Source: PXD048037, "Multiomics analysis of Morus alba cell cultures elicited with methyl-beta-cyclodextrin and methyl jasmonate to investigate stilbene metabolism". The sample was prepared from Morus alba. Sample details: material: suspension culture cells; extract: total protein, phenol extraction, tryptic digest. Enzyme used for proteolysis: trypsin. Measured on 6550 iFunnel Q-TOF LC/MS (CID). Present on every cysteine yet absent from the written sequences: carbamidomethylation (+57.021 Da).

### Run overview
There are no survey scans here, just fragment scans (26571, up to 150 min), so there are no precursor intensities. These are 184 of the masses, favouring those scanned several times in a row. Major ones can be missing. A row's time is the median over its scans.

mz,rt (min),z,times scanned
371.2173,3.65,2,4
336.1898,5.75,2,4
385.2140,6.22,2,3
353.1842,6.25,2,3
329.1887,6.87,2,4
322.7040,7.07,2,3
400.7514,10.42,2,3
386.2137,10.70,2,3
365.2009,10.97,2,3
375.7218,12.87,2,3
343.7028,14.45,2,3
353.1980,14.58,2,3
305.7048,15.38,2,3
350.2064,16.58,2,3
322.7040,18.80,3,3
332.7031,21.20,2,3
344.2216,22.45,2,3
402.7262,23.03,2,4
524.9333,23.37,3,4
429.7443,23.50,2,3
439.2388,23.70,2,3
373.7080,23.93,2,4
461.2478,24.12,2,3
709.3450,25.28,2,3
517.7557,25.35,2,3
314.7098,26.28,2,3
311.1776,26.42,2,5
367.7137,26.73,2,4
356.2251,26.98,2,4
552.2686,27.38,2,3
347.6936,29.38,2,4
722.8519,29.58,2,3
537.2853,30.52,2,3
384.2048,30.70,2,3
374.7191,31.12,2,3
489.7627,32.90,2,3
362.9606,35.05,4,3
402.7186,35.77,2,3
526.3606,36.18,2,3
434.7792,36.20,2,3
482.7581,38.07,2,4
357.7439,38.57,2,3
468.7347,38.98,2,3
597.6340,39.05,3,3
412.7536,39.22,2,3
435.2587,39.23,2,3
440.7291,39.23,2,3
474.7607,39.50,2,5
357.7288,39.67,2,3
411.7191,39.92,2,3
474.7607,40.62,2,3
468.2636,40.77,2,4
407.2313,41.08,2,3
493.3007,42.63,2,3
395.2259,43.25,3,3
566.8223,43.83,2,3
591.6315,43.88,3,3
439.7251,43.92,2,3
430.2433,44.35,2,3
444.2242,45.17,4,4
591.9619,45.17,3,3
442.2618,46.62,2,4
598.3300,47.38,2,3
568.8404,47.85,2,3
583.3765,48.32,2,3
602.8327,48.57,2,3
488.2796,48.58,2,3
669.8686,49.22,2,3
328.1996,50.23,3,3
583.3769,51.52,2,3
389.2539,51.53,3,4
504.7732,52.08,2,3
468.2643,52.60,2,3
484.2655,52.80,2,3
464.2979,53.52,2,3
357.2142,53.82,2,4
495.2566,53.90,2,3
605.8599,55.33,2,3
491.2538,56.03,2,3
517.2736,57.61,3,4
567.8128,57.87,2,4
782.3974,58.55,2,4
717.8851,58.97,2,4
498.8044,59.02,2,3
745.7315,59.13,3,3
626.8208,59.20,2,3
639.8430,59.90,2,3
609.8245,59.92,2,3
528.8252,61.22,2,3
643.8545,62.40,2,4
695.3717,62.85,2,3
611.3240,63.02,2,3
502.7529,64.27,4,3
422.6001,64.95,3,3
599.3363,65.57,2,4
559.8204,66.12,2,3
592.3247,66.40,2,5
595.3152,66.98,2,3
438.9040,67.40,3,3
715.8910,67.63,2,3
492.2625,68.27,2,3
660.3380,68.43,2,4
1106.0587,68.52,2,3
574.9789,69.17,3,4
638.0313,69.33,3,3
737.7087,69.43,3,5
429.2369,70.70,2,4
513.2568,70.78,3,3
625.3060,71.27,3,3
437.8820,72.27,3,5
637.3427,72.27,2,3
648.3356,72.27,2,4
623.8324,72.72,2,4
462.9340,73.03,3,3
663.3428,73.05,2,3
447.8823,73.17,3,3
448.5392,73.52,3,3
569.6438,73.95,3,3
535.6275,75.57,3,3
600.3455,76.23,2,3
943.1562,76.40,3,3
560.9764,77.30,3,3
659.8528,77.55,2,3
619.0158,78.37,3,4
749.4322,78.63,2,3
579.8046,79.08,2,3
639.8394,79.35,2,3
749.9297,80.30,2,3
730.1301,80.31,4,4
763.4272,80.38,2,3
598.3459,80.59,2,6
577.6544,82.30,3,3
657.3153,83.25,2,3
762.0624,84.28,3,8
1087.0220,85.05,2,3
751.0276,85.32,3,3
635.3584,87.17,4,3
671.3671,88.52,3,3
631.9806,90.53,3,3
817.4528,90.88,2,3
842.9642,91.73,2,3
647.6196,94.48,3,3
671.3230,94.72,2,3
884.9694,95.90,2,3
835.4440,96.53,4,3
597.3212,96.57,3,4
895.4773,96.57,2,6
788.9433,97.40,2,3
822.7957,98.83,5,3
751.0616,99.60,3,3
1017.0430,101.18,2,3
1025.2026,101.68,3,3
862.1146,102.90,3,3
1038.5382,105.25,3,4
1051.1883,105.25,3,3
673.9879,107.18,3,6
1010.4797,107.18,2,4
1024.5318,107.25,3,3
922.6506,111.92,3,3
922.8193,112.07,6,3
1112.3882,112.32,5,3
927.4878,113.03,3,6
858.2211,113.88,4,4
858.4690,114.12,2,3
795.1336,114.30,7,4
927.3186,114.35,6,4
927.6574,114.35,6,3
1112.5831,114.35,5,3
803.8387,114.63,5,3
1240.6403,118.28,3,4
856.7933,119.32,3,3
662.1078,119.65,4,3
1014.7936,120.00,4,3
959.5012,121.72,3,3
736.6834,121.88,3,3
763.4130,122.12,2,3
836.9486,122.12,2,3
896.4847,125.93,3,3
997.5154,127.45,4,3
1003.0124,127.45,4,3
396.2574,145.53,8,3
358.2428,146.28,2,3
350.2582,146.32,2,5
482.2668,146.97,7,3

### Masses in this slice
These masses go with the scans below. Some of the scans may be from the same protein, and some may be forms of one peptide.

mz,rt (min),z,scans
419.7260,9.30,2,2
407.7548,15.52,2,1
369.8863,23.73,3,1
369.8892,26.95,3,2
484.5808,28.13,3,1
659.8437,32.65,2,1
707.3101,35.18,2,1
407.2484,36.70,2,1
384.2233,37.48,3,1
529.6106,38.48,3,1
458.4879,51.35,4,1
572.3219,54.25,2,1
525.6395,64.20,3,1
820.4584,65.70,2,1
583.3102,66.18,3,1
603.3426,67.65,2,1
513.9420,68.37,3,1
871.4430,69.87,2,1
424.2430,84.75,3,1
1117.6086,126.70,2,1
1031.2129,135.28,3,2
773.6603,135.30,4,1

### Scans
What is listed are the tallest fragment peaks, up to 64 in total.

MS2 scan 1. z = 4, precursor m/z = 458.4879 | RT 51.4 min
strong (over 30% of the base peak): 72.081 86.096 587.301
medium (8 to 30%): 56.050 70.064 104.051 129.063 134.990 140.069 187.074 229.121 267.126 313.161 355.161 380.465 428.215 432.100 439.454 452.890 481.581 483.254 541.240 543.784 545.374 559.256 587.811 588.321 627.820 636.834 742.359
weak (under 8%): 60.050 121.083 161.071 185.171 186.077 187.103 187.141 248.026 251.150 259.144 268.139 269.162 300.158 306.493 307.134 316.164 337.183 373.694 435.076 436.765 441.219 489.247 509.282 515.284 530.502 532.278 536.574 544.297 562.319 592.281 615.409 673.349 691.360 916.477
Best hit: AGEIGMVSGIPQEHLHR - 99%
Peak assignments: 70.064 Imm-P | 72.081 Imm-V | 86.096 Imm-L/I | 104.051 Imm-M | 251.150 int HL | 337.183 y(5)-H2O++ | 355.161 int PQE | 428.215 b(5) | 515.284 y(8)++ | 541.240 b(6)-H2O | 543.784 y(9)++ | 559.256 b(6) | 562.319 y(4) | 587.301 y(10)++ | 636.834 y(11)++ | 673.349 y(5)-H2O | 691.360 y(5) | 742.359 int PQEHLH | 916.477 y(7)

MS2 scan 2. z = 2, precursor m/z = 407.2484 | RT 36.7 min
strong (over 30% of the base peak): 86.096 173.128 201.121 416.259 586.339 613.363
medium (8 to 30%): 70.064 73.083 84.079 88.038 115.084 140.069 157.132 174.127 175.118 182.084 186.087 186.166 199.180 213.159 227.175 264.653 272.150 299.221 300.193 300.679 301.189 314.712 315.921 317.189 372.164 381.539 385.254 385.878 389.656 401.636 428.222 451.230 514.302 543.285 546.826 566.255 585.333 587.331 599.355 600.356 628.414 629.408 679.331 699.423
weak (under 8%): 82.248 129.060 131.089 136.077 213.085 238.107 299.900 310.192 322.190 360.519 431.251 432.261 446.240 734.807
Best hit: SIVEPIR - 90%
Peak assignments: 70.064 Imm-P | 86.096 Imm-L/I | 173.128 a(2) | 175.118 y(1) | 201.121 b(2) | 300.193 b(3) | 385.254 y(3) | 514.302 y(4) | 613.363 y(5)

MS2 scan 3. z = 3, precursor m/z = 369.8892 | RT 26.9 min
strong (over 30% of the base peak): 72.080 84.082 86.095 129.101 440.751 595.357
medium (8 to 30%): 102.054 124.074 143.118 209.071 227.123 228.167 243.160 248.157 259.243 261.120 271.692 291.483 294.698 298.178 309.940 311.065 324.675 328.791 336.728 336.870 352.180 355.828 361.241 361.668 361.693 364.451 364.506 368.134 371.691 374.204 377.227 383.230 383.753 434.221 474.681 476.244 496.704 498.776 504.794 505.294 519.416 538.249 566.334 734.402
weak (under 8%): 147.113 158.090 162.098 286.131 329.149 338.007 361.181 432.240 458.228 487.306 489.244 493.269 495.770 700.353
Best hit: VKDGIPHLTK - 99%
Peak assignments: 72.080 Imm-V | 86.095 Imm-L/I | 129.101 y(1)-H2O | 147.113 y(1) | 228.167 b(2) | 248.157 y(2) | 298.178 y(5)++ | 361.241 y(3) | 374.204 b(7)++ | 383.230 y(7)++ | 432.240 y(8)-NH3++ | 440.751 y(8)++ | 504.794 y(9)++ | 505.294 y(9)++ M+1 | 595.357 y(5)

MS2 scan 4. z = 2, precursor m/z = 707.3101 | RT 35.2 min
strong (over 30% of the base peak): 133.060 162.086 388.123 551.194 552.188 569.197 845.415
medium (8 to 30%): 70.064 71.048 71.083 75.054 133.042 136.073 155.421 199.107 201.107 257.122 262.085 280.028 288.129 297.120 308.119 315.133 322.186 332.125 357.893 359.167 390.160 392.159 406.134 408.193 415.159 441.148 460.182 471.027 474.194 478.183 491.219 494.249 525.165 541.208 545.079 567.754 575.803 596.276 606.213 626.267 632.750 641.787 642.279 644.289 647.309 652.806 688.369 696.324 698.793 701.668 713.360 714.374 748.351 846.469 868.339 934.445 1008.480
Best hit: not identified

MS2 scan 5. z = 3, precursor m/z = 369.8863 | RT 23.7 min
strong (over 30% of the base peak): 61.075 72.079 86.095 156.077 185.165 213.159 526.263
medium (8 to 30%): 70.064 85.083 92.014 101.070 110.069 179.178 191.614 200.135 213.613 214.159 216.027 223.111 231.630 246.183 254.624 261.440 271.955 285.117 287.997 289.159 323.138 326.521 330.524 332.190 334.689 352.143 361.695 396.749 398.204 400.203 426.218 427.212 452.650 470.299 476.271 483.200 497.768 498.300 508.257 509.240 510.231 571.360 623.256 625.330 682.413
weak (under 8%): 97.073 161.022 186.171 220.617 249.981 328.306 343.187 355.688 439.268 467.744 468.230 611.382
Best hit: LRVELAHGGR - 90%
Peak assignments: 72.079 Imm-V | 86.095 Imm-L/I | 110.069 Imm-H | 213.613 y(4)++ | 289.159 y(3) | 332.190 y(9)+++ | 426.218 y(4) | 498.300 b(4) | 611.382 b(5) | 682.413 b(6)

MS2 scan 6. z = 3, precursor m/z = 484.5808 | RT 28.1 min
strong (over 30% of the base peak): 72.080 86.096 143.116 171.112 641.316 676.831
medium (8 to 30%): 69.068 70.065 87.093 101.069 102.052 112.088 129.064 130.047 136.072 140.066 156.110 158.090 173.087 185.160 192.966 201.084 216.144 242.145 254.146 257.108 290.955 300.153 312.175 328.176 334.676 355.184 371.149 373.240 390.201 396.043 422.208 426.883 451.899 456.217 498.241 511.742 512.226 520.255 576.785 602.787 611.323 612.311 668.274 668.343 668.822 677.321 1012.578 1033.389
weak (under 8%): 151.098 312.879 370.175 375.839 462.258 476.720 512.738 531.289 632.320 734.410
Best hit: VAEIQNEGLGEHR - 99%
Peak assignments: 72.080 Imm-V | 86.096 Imm-L/I | 112.088 Imm-R-NH3 | 143.116 a(2) | 158.090 y(1)-NH3 | 171.112 b(2) | 300.153 b(3) | 312.175 y(2) | 334.676 y(6)++ | 456.217 y(8)++ | 498.241 y(4) | 511.742 y(9)-NH3++ | 520.255 y(9)++ | 576.785 y(10)++ | 611.323 y(5) | 641.316 y(11)++ | 668.343 y(6) | 676.831 y(12)++

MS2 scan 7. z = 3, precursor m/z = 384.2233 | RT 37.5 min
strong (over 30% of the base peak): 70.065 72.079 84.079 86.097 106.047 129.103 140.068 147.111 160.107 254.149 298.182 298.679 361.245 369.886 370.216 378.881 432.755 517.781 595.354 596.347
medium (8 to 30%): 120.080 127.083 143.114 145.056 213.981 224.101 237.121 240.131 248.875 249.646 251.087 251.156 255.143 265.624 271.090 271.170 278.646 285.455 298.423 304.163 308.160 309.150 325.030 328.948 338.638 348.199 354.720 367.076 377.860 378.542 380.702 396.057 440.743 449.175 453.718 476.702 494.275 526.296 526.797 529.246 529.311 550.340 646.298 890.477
Against scan 3, this peptide measures about 43.00 Da heavier. Shared peaks include scan 3's y(1), y(3), y(5), y(5)++ and y(8)++. Shifted by that mass, divided by the ion's charge: scan 3's y(9)++ to 526.296.
Best hit: VK[Carbamyl]DGIPHLTK - 90%
Peak assignments: 70.065 Imm-P | 72.079 Imm-V | 84.079 Imm-K-NH3 | 86.097 Imm-L/I | 129.103 y(1)-H2O | 147.111 y(1) | 254.149 b(2)-NH3 | 298.182 y(5)++ | 348.199 int IPH | 354.720 y(6)++ | 361.245 y(3) | 378.542 p-NH3+++ | 440.743 y(8)++ | 494.275 b(9)-NH3++ | 517.781 y(9)-NH3++ | 526.296 y(9)++ | 526.797 y(9)++ M+1 | 595.354 y(5)

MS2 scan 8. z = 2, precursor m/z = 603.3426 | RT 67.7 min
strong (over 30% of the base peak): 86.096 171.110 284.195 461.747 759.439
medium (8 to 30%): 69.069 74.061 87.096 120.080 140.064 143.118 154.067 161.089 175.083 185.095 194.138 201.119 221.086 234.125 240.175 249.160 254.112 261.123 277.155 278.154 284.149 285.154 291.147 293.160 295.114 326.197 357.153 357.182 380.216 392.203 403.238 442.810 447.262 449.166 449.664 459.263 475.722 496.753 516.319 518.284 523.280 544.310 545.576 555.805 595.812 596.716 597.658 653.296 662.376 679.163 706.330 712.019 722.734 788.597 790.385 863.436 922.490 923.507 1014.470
Best hit: GIIYPSISSIR - 80%
Peak assignments: 86.096 Imm-L/I | 143.118 a(2) | 171.110 b(2) | 284.195 b(3) | 380.216 y(7)++ | 447.262 b(4) | 461.747 y(8)++ | 518.284 y(9)++ | 544.310 b(5) | 662.376 y(6) | 759.439 y(7) | 922.490 y(8)

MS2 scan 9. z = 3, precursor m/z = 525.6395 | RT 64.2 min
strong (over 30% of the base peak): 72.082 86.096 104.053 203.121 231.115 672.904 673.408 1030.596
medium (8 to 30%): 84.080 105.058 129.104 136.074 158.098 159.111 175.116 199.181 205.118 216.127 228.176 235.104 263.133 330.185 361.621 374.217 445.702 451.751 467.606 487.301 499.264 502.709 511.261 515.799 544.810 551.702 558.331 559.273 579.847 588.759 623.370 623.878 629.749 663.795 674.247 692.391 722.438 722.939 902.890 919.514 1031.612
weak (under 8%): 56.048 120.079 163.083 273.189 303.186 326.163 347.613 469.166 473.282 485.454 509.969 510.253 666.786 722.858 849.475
Best hit: MVVSKPLYVALAQR - 99%
Peak assignments: 72.082 Imm-V | 84.080 Imm-K-NH3 | 86.096 Imm-L/I | 104.053 Imm-M | 136.074 Imm-Y | 175.116 y(1) | 203.121 a(2) | 231.115 b(2) | 330.185 b(3) | 374.217 y(3) | 487.301 y(4) | 515.799 y(9)++ | 544.810 b(10)++ | 558.331 y(5) | 579.847 y(10)++ | 623.370 y(11)++ | 672.904 y(12)++ | 673.408 y(12)++ M+1 | 692.391 b(13)-NH3++ | 722.438 y(13)++ | 1030.596 y(9)

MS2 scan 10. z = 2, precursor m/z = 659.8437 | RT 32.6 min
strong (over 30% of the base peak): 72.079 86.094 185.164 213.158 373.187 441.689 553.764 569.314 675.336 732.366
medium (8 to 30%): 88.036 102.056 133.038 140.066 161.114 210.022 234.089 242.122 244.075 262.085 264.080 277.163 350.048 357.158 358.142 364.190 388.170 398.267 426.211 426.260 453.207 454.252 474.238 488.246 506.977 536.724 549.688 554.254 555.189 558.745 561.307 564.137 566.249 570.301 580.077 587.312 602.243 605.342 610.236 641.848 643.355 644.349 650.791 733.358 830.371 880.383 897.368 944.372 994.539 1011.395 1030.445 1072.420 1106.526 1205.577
Best hit: IVCTIGPSTNTR - 99%
Peak assignments: 72.079 Imm-V | 86.094 Imm-L/I | 185.164 a(2) | 213.158 b(2) | 373.187 b(3) | 474.238 b(4) | 553.764 y(10)++ | 569.314 b(5)-H2O | 587.312 b(5) | 644.349 b(6) | 675.336 y(6) | 732.366 y(7) | 1106.526 y(10) | 1205.577 y(11)

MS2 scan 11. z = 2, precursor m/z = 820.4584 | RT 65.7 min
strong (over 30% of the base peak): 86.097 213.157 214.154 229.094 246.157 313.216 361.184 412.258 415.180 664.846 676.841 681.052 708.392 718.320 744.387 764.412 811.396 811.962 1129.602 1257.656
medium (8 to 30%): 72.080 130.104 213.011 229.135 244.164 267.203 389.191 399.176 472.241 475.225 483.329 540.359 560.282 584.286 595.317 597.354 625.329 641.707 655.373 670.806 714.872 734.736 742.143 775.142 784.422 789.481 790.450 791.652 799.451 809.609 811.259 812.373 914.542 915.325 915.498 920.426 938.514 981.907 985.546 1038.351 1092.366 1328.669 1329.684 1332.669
Best hit: IVVAGAGSAGIGVLNDAR - 99%
Peak assignments: 72.080 Imm-V | 86.097 Imm-L/I | 213.157 b(2) | 246.157 y(2) | 361.184 y(3) | 475.225 y(4) | 655.373 b(8) | 664.846 y(15)++ | 708.392 b(9)-H2O | 744.387 y(7) | 811.962 p-NH3++ | 985.546 y(10) | 1129.602 y(12) | 1257.656 y(14) | 1328.669 y(15)

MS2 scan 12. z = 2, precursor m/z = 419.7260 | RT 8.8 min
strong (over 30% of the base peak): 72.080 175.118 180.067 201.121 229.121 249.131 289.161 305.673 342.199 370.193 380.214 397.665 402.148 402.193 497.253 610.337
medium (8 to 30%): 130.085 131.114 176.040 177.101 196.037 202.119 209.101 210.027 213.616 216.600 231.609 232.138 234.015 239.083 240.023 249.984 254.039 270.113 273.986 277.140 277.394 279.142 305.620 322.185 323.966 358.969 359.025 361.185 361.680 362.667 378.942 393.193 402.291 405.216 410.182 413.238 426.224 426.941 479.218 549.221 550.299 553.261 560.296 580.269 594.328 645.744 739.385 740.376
Against scan 5, this peptide measures about 269.20 Da lighter. Shared peaks include scan 5's y(3), y(4) and y(4)++.
Best hit: VELAHGGR - 90%
Peak assignments: 72.080 Imm-V | 175.118 y(1) | 201.121 a(2) | 209.101 int AH | 213.616 y(4)++ | 229.121 b(2) | 232.138 y(2) | 249.131 y(5)++ | 289.161 y(3) | 305.673 y(6)++ | 322.185 int LAH | 342.199 b(3) | 361.185 y(7)-H2O++ | 361.680 y(7)-NH3++ | 370.193 y(7)++ | 413.238 b(4) | 426.224 y(4) | 497.253 y(5) | 550.299 b(5) | 610.337 y(6) | 739.385 y(7)

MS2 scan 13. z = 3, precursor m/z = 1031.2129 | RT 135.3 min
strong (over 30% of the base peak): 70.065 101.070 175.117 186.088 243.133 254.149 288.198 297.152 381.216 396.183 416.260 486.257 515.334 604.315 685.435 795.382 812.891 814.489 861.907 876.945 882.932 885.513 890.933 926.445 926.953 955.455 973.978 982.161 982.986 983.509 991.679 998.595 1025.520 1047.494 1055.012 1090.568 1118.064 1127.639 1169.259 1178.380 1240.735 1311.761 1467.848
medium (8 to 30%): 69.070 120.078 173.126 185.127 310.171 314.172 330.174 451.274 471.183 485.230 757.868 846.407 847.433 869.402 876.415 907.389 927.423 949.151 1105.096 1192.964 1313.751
Best hit: VTATPHLGASTMEAQEGVAIEIAEAVVGALR - 90%
Peak assignments: 70.065 Imm-P | 101.070 Imm-Q | 173.126 a(2) | 175.117 y(1) | 185.127 int AI | 243.133 int IE | 254.149 b(3)-H2O | 288.198 y(2) | 314.172 int AIE | 416.260 y(4) | 515.334 y(5) | 685.435 y(7) | 812.891 b(16)++ | 814.489 y(8) | 885.513 y(9) | 890.933 b(18)++ | 926.445 b(19)++ | 926.953 b(19)++ M+1 | 973.978 b(20)-H2O++ | 982.986 b(20)++ | 998.595 y(10) | 1025.520 p-NH3+++ | 1047.494 b(21)++ | 1127.639 y(11) | 1240.735 y(12) | 1311.761 y(13) | 1467.848 y(15)

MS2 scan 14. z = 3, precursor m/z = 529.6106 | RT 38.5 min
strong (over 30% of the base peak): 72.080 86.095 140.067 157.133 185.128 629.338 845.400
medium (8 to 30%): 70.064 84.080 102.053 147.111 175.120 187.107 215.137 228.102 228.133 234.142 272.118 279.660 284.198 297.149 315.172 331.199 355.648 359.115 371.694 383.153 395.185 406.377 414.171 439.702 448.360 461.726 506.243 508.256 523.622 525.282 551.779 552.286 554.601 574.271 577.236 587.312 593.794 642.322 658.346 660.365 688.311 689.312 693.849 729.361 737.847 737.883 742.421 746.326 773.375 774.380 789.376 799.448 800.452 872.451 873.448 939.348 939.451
Best hit: KQAVMAIGVDDQPSK - 99%
Peak assignments: 70.064 Imm-P | 72.080 Imm-V | 84.080 Imm-K-NH3 | 86.095 Imm-L/I | 147.111 y(1) | 234.142 y(2) | 279.660 b(5)++ | 315.172 b(6)++ | 331.199 y(3) | 359.115 int DDQ | 574.271 y(5) | 629.338 b(6) | 689.312 y(6) | 742.421 b(7) | 799.448 b(8) | 845.400 y(8)

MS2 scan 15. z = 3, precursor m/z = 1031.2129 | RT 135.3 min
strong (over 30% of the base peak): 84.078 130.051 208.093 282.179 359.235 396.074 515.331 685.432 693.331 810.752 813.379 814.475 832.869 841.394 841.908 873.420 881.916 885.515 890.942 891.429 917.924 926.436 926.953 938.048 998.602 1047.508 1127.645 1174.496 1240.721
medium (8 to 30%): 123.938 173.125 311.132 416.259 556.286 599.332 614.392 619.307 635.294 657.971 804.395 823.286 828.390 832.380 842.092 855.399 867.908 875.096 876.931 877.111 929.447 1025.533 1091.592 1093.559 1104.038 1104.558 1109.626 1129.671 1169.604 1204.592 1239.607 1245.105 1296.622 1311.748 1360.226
The same precursor as scan 13 and at about the same time. The peaks in common include that scan's y(5), y(7), y(8), y(9), y(10), y(11), y(12) and y(13).
Best hit: VTATPHLGASTMEAQEGVAIEIAEAVVGALR - 90%
Peak assignments: 173.125 a(2) | 359.235 y(3) | 416.259 y(4) | 515.331 y(5) | 614.392 y(6) | 685.432 y(7) | 814.475 y(8) | 832.380 b(17)-H2O++ | 832.869 b(17)-NH3++ | 841.394 b(17)++ | 881.916 b(18)-H2O++ | 885.515 y(9) | 890.942 b(18)++ | 917.924 b(19)-NH3++ | 926.436 b(19)++ | 998.602 y(10) | 1025.533 p-NH3+++ | 1047.508 b(21)++ | 1104.038 b(22)++ | 1109.626 y(11)-H2O | 1127.645 y(11) | 1239.607 b(25)++ | 1240.721 y(12) | 1296.622 b(13) | 1311.748 y(13) | 1360.226 y(27)++

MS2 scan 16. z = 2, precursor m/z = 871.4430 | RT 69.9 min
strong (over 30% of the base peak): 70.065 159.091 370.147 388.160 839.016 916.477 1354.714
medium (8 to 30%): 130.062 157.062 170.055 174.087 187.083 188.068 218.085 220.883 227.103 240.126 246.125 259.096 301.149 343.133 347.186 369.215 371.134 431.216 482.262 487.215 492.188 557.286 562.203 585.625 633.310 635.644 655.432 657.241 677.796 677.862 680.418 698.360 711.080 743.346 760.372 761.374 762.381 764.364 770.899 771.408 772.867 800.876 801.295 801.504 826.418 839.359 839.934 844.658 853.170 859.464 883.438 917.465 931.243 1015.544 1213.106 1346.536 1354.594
Best hit: NSWPELVGVQGEVAEK - 90%
Peak assignments: 70.065 Imm-P | 159.091 Imm-W | 174.087 a(2) | 227.103 int PE | 347.186 y(3) | 370.147 b(3)-H2O | 371.134 b(3)-NH3 | 388.160 b(3) | 557.286 y(5)-H2O | 677.862 y(13)++ | 743.346 y(7)-NH3 | 760.372 y(7) | 762.381 y(14)-NH3++ | 770.899 y(14)++ | 826.418 b(7) | 859.464 y(8) | 883.438 b(8) | 916.477 y(9) | 1015.544 y(10) | 1354.714 y(13)

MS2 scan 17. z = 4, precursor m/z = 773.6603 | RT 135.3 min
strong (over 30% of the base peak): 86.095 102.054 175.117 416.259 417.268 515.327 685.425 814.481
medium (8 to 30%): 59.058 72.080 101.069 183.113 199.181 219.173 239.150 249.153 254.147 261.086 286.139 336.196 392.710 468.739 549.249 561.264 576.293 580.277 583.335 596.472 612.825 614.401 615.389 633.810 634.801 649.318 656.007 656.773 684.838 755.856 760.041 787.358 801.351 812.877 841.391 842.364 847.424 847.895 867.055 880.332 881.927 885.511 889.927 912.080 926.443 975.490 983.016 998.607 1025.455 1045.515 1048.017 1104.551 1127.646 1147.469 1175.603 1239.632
The same neutral mass as scan 13, in a different charge state and at about the same time. Shared peaks include that scan's y(1), y(4), y(5), y(7), y(8), y(9), y(10) and y(11).
Best hit: VTATPHLGASTMEAQEGVAIEIAEAVVGALR - 90%
Peak assignments: 72.080 Imm-V | 86.095 Imm-L/I | 101.069 Imm-Q | 102.054 Imm-E | 175.117 y(1) | 183.113 b(2)-H2O | 254.147 b(3)-H2O | 261.086 int ME | 286.139 int EGV | 416.259 y(4) | 515.327 y(5) | 614.401 y(6) | 685.425 y(7) | 812.877 b(16)++ | 814.481 y(8) | 841.391 b(17)++ | 881.927 b(18)-H2O++ | 885.511 y(9) | 926.443 b(19)++ | 998.607 y(10) | 1127.646 y(11) | 1239.632 b(25)++

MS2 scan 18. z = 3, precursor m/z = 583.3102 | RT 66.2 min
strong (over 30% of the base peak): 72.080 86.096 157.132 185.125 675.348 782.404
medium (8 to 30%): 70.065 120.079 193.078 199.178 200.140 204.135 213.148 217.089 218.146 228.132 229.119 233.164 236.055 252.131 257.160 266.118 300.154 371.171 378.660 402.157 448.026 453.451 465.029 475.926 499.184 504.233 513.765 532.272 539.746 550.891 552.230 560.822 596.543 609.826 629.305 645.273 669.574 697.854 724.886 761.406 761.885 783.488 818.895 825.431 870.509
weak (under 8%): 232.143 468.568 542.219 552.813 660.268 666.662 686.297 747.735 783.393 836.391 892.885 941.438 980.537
Best hit: ALDVM[Oxidation]NFASVNGKPIR - 90%
Peak assignments: 70.065 Imm-P | 72.080 Imm-V | 86.096 Imm-L/I | 120.079 Imm-F | 157.132 a(2) | 185.125 b(2) | 229.119 int LD | 300.154 b(3) | 675.348 y(12)++ | 724.886 y(13)++ | 782.404 y(14)++ | 783.488 y(7) | 870.509 y(8)

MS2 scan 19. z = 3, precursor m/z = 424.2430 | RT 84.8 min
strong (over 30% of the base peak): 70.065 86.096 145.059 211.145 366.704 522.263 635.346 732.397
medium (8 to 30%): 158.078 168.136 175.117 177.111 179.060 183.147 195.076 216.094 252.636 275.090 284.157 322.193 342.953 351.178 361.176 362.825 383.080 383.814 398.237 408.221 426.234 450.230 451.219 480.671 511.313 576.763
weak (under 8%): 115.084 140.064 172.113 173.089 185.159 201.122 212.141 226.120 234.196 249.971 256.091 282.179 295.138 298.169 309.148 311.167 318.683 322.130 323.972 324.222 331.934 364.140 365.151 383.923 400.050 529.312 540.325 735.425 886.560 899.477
Best hit: SGAPLIPLAEFR - 99%
Peak assignments: 70.065 Imm-P | 86.096 Imm-L/I | 145.059 b(2) | 175.117 y(1) | 183.147 int PL-CO | 211.145 int PL | 216.094 b(3) | 226.120 y(3)++ | 252.636 y(4)-H2O++ | 282.179 int APL | 295.138 b(4)-H2O | 322.193 y(2) | 366.704 y(6)++ | 398.237 a(5) | 408.221 b(5)-H2O | 426.234 b(5) | 451.219 y(3) | 522.263 y(4) | 635.346 y(5) | 732.397 y(6)

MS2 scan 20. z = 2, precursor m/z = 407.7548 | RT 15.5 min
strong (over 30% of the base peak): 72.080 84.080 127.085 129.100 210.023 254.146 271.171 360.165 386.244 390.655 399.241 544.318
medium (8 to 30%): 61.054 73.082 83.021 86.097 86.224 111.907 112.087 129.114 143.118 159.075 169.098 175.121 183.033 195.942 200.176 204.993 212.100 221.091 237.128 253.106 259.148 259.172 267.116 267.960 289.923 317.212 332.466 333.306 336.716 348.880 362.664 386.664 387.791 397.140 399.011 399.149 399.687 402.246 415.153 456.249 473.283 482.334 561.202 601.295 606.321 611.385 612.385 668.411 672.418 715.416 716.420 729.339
Best hit: unidentified

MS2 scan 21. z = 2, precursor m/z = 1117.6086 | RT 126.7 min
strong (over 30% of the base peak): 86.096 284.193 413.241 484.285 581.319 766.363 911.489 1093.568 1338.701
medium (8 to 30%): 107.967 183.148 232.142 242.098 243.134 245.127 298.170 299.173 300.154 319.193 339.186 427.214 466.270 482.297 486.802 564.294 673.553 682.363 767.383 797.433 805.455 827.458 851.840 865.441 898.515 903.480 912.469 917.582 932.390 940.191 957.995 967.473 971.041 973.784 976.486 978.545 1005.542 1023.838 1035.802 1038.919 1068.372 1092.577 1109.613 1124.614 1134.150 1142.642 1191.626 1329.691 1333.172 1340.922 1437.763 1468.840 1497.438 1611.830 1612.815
Best hit: GLIEPISSVFVNLVNADFTAK - 99%
Peak assignments: 86.096 Imm-L/I | 284.193 b(3) | 319.193 y(3) | 413.241 b(4) | 427.214 int EPIS | 466.270 y(4) | 766.363 y(7) | 797.433 b(8) | 865.441 y(8) | 911.489 y(17)++ | 1092.577 y(10) | 1124.614 b(11)-H2O | 1142.642 b(11) | 1191.626 y(11) | 1338.701 y(12) | 1437.763 y(13) | 1468.840 b(14) | 1611.830 y(15)

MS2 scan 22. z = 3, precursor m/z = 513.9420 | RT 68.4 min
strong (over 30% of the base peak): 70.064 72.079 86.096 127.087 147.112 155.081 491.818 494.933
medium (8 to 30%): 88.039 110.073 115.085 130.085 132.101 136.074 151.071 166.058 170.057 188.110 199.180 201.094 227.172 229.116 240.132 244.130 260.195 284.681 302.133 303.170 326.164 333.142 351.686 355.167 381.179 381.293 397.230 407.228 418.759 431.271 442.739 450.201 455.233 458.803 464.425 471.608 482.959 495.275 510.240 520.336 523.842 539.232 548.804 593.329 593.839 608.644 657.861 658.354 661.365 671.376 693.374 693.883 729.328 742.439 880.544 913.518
Best hit: GPAEASVDAVHFVLK - 90%
Peak assignments: 70.064 Imm-P | 72.079 Imm-V | 86.096 Imm-L/I | 88.039 Imm-D | 110.073 Imm-H | 127.087 a(2) | 130.085 y(1)-NH3 | 147.112 y(1) | 155.081 b(2) | 260.195 y(2) | 302.133 int SVD | 355.167 b(4) | 494.933 y(14)+++ | 548.804 y(10)-H2O++ | 593.329 y(11)++ | 657.861 y(12)++ | 693.374 y(13)++

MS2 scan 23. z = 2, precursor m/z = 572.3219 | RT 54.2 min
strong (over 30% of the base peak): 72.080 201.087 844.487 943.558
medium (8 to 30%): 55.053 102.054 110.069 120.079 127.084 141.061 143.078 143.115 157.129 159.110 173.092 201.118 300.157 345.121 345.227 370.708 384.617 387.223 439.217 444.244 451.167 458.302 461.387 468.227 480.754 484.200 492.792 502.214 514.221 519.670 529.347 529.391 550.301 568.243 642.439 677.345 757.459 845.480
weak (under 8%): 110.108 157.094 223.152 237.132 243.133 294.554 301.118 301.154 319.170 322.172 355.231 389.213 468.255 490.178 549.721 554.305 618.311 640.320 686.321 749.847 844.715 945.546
Best hit: AEVSDIAIAVR - 99%
Peak assignments: 72.080 Imm-V | 102.054 Imm-E | 173.092 a(2) | 201.087 b(2) | 300.157 b(3) | 345.227 y(3) | 458.302 y(4) | 484.200 b(5)-H2O | 502.214 b(5) | 529.347 y(5) | 642.439 y(6) | 757.459 y(7) | 844.487 y(8) | 943.558 y(9)

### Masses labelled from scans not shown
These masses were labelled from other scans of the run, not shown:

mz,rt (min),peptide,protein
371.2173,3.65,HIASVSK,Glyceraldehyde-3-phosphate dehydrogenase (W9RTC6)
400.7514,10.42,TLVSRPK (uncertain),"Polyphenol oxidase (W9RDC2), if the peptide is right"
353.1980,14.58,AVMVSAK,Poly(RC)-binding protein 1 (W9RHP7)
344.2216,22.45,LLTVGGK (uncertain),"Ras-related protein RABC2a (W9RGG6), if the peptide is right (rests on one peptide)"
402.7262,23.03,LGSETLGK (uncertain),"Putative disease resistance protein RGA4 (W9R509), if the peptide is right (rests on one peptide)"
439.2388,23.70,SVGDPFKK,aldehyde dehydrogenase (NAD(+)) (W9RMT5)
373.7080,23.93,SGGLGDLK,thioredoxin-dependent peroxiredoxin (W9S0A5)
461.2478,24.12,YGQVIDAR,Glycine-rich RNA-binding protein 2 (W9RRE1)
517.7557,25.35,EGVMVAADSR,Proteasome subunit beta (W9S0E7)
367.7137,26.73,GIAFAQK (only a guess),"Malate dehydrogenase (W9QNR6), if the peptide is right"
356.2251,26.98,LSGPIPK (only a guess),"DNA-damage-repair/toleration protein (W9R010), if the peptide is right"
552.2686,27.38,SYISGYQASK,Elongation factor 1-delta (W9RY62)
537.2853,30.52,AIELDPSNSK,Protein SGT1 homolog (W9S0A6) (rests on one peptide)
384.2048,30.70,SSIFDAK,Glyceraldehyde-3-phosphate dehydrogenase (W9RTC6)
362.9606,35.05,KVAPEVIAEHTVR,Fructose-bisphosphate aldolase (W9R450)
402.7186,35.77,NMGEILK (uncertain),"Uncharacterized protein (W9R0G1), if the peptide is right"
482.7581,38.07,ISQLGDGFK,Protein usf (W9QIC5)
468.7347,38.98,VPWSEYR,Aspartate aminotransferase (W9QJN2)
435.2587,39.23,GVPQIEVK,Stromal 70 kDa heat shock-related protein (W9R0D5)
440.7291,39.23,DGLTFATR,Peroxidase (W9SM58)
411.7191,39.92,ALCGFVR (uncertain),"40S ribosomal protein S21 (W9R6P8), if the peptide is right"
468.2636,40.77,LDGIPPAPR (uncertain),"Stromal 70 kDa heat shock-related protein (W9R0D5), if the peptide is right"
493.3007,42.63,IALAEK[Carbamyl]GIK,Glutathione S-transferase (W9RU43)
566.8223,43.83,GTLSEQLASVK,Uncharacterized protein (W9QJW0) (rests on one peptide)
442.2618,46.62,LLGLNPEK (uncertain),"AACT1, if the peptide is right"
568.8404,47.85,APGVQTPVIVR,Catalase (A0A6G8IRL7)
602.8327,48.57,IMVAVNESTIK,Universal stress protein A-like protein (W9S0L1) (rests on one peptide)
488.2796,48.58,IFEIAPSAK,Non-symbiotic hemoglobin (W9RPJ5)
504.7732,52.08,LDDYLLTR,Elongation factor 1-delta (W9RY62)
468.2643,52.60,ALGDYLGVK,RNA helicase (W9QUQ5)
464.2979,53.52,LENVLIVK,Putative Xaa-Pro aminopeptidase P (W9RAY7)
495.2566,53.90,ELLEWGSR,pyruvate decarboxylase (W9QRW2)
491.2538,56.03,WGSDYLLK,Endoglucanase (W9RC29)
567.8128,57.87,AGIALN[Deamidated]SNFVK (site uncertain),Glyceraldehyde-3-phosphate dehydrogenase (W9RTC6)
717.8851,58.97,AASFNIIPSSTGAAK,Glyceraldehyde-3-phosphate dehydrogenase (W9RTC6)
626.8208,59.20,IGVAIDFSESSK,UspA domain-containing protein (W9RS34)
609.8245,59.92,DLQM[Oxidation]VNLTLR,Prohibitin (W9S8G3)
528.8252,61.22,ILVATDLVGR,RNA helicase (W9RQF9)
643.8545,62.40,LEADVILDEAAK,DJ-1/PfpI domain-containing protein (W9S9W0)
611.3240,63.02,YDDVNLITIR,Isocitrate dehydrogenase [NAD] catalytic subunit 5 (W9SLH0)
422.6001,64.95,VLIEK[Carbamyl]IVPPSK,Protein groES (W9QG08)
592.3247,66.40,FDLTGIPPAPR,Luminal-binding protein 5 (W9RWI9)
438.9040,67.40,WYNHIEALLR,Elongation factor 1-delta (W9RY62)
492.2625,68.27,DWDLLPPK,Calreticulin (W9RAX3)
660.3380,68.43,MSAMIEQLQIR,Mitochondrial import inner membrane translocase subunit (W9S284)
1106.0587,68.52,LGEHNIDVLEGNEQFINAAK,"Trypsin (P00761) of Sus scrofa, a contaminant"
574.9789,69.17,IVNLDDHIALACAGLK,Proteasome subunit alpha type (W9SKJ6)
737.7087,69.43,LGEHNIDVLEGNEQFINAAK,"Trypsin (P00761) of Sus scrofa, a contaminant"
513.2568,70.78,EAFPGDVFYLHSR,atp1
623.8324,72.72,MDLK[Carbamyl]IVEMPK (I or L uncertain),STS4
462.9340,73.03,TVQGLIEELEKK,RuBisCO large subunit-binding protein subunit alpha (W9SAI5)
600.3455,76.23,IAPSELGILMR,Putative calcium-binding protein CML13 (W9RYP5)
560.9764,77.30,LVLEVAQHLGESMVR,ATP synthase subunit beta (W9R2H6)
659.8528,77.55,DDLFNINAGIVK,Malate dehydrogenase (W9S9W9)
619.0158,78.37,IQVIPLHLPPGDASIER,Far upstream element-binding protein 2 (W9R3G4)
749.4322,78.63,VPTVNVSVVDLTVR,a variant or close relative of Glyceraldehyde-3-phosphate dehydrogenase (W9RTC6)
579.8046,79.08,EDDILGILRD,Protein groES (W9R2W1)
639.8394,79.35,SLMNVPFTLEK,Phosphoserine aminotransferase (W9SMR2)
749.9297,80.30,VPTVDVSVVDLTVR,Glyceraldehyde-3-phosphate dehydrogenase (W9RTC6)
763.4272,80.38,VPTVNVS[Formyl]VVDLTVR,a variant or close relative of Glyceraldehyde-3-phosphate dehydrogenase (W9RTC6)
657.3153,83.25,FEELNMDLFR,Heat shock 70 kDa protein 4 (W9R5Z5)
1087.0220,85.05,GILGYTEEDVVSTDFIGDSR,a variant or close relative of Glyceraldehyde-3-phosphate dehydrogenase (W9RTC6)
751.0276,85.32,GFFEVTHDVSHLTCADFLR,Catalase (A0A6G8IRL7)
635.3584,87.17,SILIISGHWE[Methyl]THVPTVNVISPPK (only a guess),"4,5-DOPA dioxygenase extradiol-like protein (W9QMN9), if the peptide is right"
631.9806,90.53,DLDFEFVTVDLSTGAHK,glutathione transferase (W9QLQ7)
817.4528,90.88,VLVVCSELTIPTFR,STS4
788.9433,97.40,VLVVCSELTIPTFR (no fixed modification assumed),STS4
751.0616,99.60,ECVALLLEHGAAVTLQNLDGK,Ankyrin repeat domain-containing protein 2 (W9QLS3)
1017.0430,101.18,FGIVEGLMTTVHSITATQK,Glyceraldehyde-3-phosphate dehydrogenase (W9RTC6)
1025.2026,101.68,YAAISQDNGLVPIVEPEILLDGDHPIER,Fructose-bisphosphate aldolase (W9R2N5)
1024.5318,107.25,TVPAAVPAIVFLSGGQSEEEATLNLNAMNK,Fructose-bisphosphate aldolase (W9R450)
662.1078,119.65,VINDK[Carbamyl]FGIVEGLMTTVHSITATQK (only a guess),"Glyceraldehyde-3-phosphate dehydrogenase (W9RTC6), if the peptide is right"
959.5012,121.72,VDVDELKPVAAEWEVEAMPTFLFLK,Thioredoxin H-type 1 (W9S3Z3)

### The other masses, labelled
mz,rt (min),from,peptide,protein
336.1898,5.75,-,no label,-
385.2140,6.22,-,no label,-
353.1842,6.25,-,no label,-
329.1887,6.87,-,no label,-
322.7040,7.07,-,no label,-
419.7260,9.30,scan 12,VELAHGGR,Pre-mRNA-splicing factor SF2 (W9S4L6)
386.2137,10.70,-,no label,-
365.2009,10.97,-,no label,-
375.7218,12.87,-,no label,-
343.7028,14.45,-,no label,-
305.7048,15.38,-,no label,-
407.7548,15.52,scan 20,no label,-
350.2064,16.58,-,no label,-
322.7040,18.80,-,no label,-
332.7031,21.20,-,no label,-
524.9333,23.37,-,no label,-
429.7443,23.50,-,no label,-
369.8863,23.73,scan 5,LRVELAHGGR,Pre-mRNA-splicing factor SF2 (W9S4L6)
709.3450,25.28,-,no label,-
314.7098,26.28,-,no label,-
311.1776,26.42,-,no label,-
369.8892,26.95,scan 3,VKDGIPHLTK,D-3-phosphoglycerate dehydrogenase (W9RY65)
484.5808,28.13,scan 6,VAEIQNEGLGEHR,Pre-mRNA-splicing factor ISY1-like protein (W9SMM7)
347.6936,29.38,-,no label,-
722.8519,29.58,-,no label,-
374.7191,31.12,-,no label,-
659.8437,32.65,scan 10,IVCTIGPSTNTR,Pyruvate kinase (W9RWF7)
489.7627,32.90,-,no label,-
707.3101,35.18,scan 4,no label,-
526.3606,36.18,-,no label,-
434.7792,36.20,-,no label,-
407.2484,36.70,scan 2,SIVEPIR,NADH:ubiquinone reductase (non-electrogenic) (W9QEJ3)
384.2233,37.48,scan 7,VK[Carbamyl]DGIPHLTK,D-3-phosphoglycerate dehydrogenase (W9RY65)
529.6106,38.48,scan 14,KQAVMAIGVDDQPSK,D-3-phosphoglycerate dehydrogenase (W9RY65)
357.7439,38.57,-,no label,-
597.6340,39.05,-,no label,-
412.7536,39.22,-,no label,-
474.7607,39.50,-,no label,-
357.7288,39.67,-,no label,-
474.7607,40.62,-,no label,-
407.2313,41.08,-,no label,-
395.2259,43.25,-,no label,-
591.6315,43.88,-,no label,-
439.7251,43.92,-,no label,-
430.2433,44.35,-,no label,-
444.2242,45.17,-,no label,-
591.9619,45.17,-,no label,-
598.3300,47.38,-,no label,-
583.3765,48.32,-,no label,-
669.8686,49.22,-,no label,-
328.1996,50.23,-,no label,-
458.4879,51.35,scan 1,AGEIGMVSGIPQEHLHR,"NADH dehydrogenase [ubiquinone] iron-sulfur protein 4, mitochondrial (W9RS61)"
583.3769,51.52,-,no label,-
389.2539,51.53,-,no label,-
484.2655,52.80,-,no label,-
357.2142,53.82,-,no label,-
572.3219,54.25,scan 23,AEVSDIAIAVR,Pyruvate kinase (W9RWF7)
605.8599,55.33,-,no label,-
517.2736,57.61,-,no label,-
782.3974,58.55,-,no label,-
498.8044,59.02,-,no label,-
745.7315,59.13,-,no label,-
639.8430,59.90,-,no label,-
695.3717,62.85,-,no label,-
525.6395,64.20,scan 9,MVVSKPLYVALAQR,Polyadenylate-binding protein (W9QTQ3)
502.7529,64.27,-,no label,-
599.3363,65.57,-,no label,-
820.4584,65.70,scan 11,IVVAGAGSAGIGVLNDAR,Malic enzyme (W9RFX4)
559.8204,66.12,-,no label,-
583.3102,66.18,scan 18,ALDVM[Oxidation]NFASVNGKPIR,Polyadenylate-binding protein (W9QTQ3)
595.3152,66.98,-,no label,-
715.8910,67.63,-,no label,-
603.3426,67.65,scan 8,GIIYPSISSIR (uncertain),"Malic enzyme (W9RFX4), if the peptide is right"
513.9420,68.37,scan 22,GPAEASVDAVHFVLK,Dynamin-related protein 1E (W9RDK7)
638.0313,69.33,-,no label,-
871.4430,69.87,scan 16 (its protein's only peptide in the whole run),NSWPELVGVQGEVAEK,Glu S.griseus protease inhibitor (W9R3U3) (rests on one peptide)
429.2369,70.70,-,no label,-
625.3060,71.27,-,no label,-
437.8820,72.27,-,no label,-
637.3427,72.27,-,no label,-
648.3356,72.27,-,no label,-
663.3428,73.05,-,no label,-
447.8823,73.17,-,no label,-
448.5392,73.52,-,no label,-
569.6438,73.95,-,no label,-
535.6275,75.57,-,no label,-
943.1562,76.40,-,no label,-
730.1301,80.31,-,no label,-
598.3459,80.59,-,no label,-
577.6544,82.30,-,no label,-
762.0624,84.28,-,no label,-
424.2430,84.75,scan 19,SGAPLIPLAEFR,UspA domain-containing protein (W9RS34)
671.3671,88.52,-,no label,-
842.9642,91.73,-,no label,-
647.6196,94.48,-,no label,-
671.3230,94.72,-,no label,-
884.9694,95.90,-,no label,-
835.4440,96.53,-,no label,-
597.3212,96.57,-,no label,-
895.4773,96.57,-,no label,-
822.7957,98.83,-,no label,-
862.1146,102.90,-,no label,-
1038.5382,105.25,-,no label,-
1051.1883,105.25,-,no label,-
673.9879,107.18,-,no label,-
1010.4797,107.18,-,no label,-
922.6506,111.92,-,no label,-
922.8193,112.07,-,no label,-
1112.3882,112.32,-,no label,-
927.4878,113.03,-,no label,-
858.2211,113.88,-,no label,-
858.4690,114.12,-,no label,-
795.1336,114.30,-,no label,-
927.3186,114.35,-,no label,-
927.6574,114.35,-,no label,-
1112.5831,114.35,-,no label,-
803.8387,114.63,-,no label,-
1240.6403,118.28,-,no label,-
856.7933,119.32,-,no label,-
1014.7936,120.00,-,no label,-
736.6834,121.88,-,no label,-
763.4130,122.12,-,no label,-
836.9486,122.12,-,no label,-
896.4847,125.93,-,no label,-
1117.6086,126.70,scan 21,GLIEPISSVFVNLVNADFTAK,D-3-phosphoglycerate dehydrogenase (W9RY65)
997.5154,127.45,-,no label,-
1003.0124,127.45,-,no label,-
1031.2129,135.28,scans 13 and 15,VTATPHLGASTMEAQEGVAIEIAEAVVGALR,D-3-phosphoglycerate dehydrogenase (W9RY65)
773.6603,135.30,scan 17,VTATPHLGASTMEAQEGVAIEIAEAVVGALR,D-3-phosphoglycerate dehydrogenase (W9RY65)
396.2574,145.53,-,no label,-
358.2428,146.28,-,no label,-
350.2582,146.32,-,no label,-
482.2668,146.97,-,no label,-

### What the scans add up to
- Scans 3, 7, 13, 14, 15, 17 and 21: 4 peptides of D-3-phosphoglycerate dehydrogenase (L484_027470, W9RY65, Morus notabilis). These scans cover residues 151-181, 254-274, 325-334 and 386-400 of its 420 residues.
- Scans 5 and 12: 2 peptides of Pre-mRNA-splicing factor SF2 (L484_006187, W9S4L6, Morus notabilis). These scans cover residues 75-84 of its 389 residues.
- Scans 9 and 18: 2 peptides of Polyadenylate-binding protein (L484_007218, W9QTQ3, Morus notabilis). These scans cover residues 86-101 and 375-388 of its 647 residues.
- Scans 10 and 23: 2 peptides of Pyruvate kinase (L484_023313, W9RWF7, Morus notabilis). These scans cover residues 107-118 and 391-401 of its 608 residues.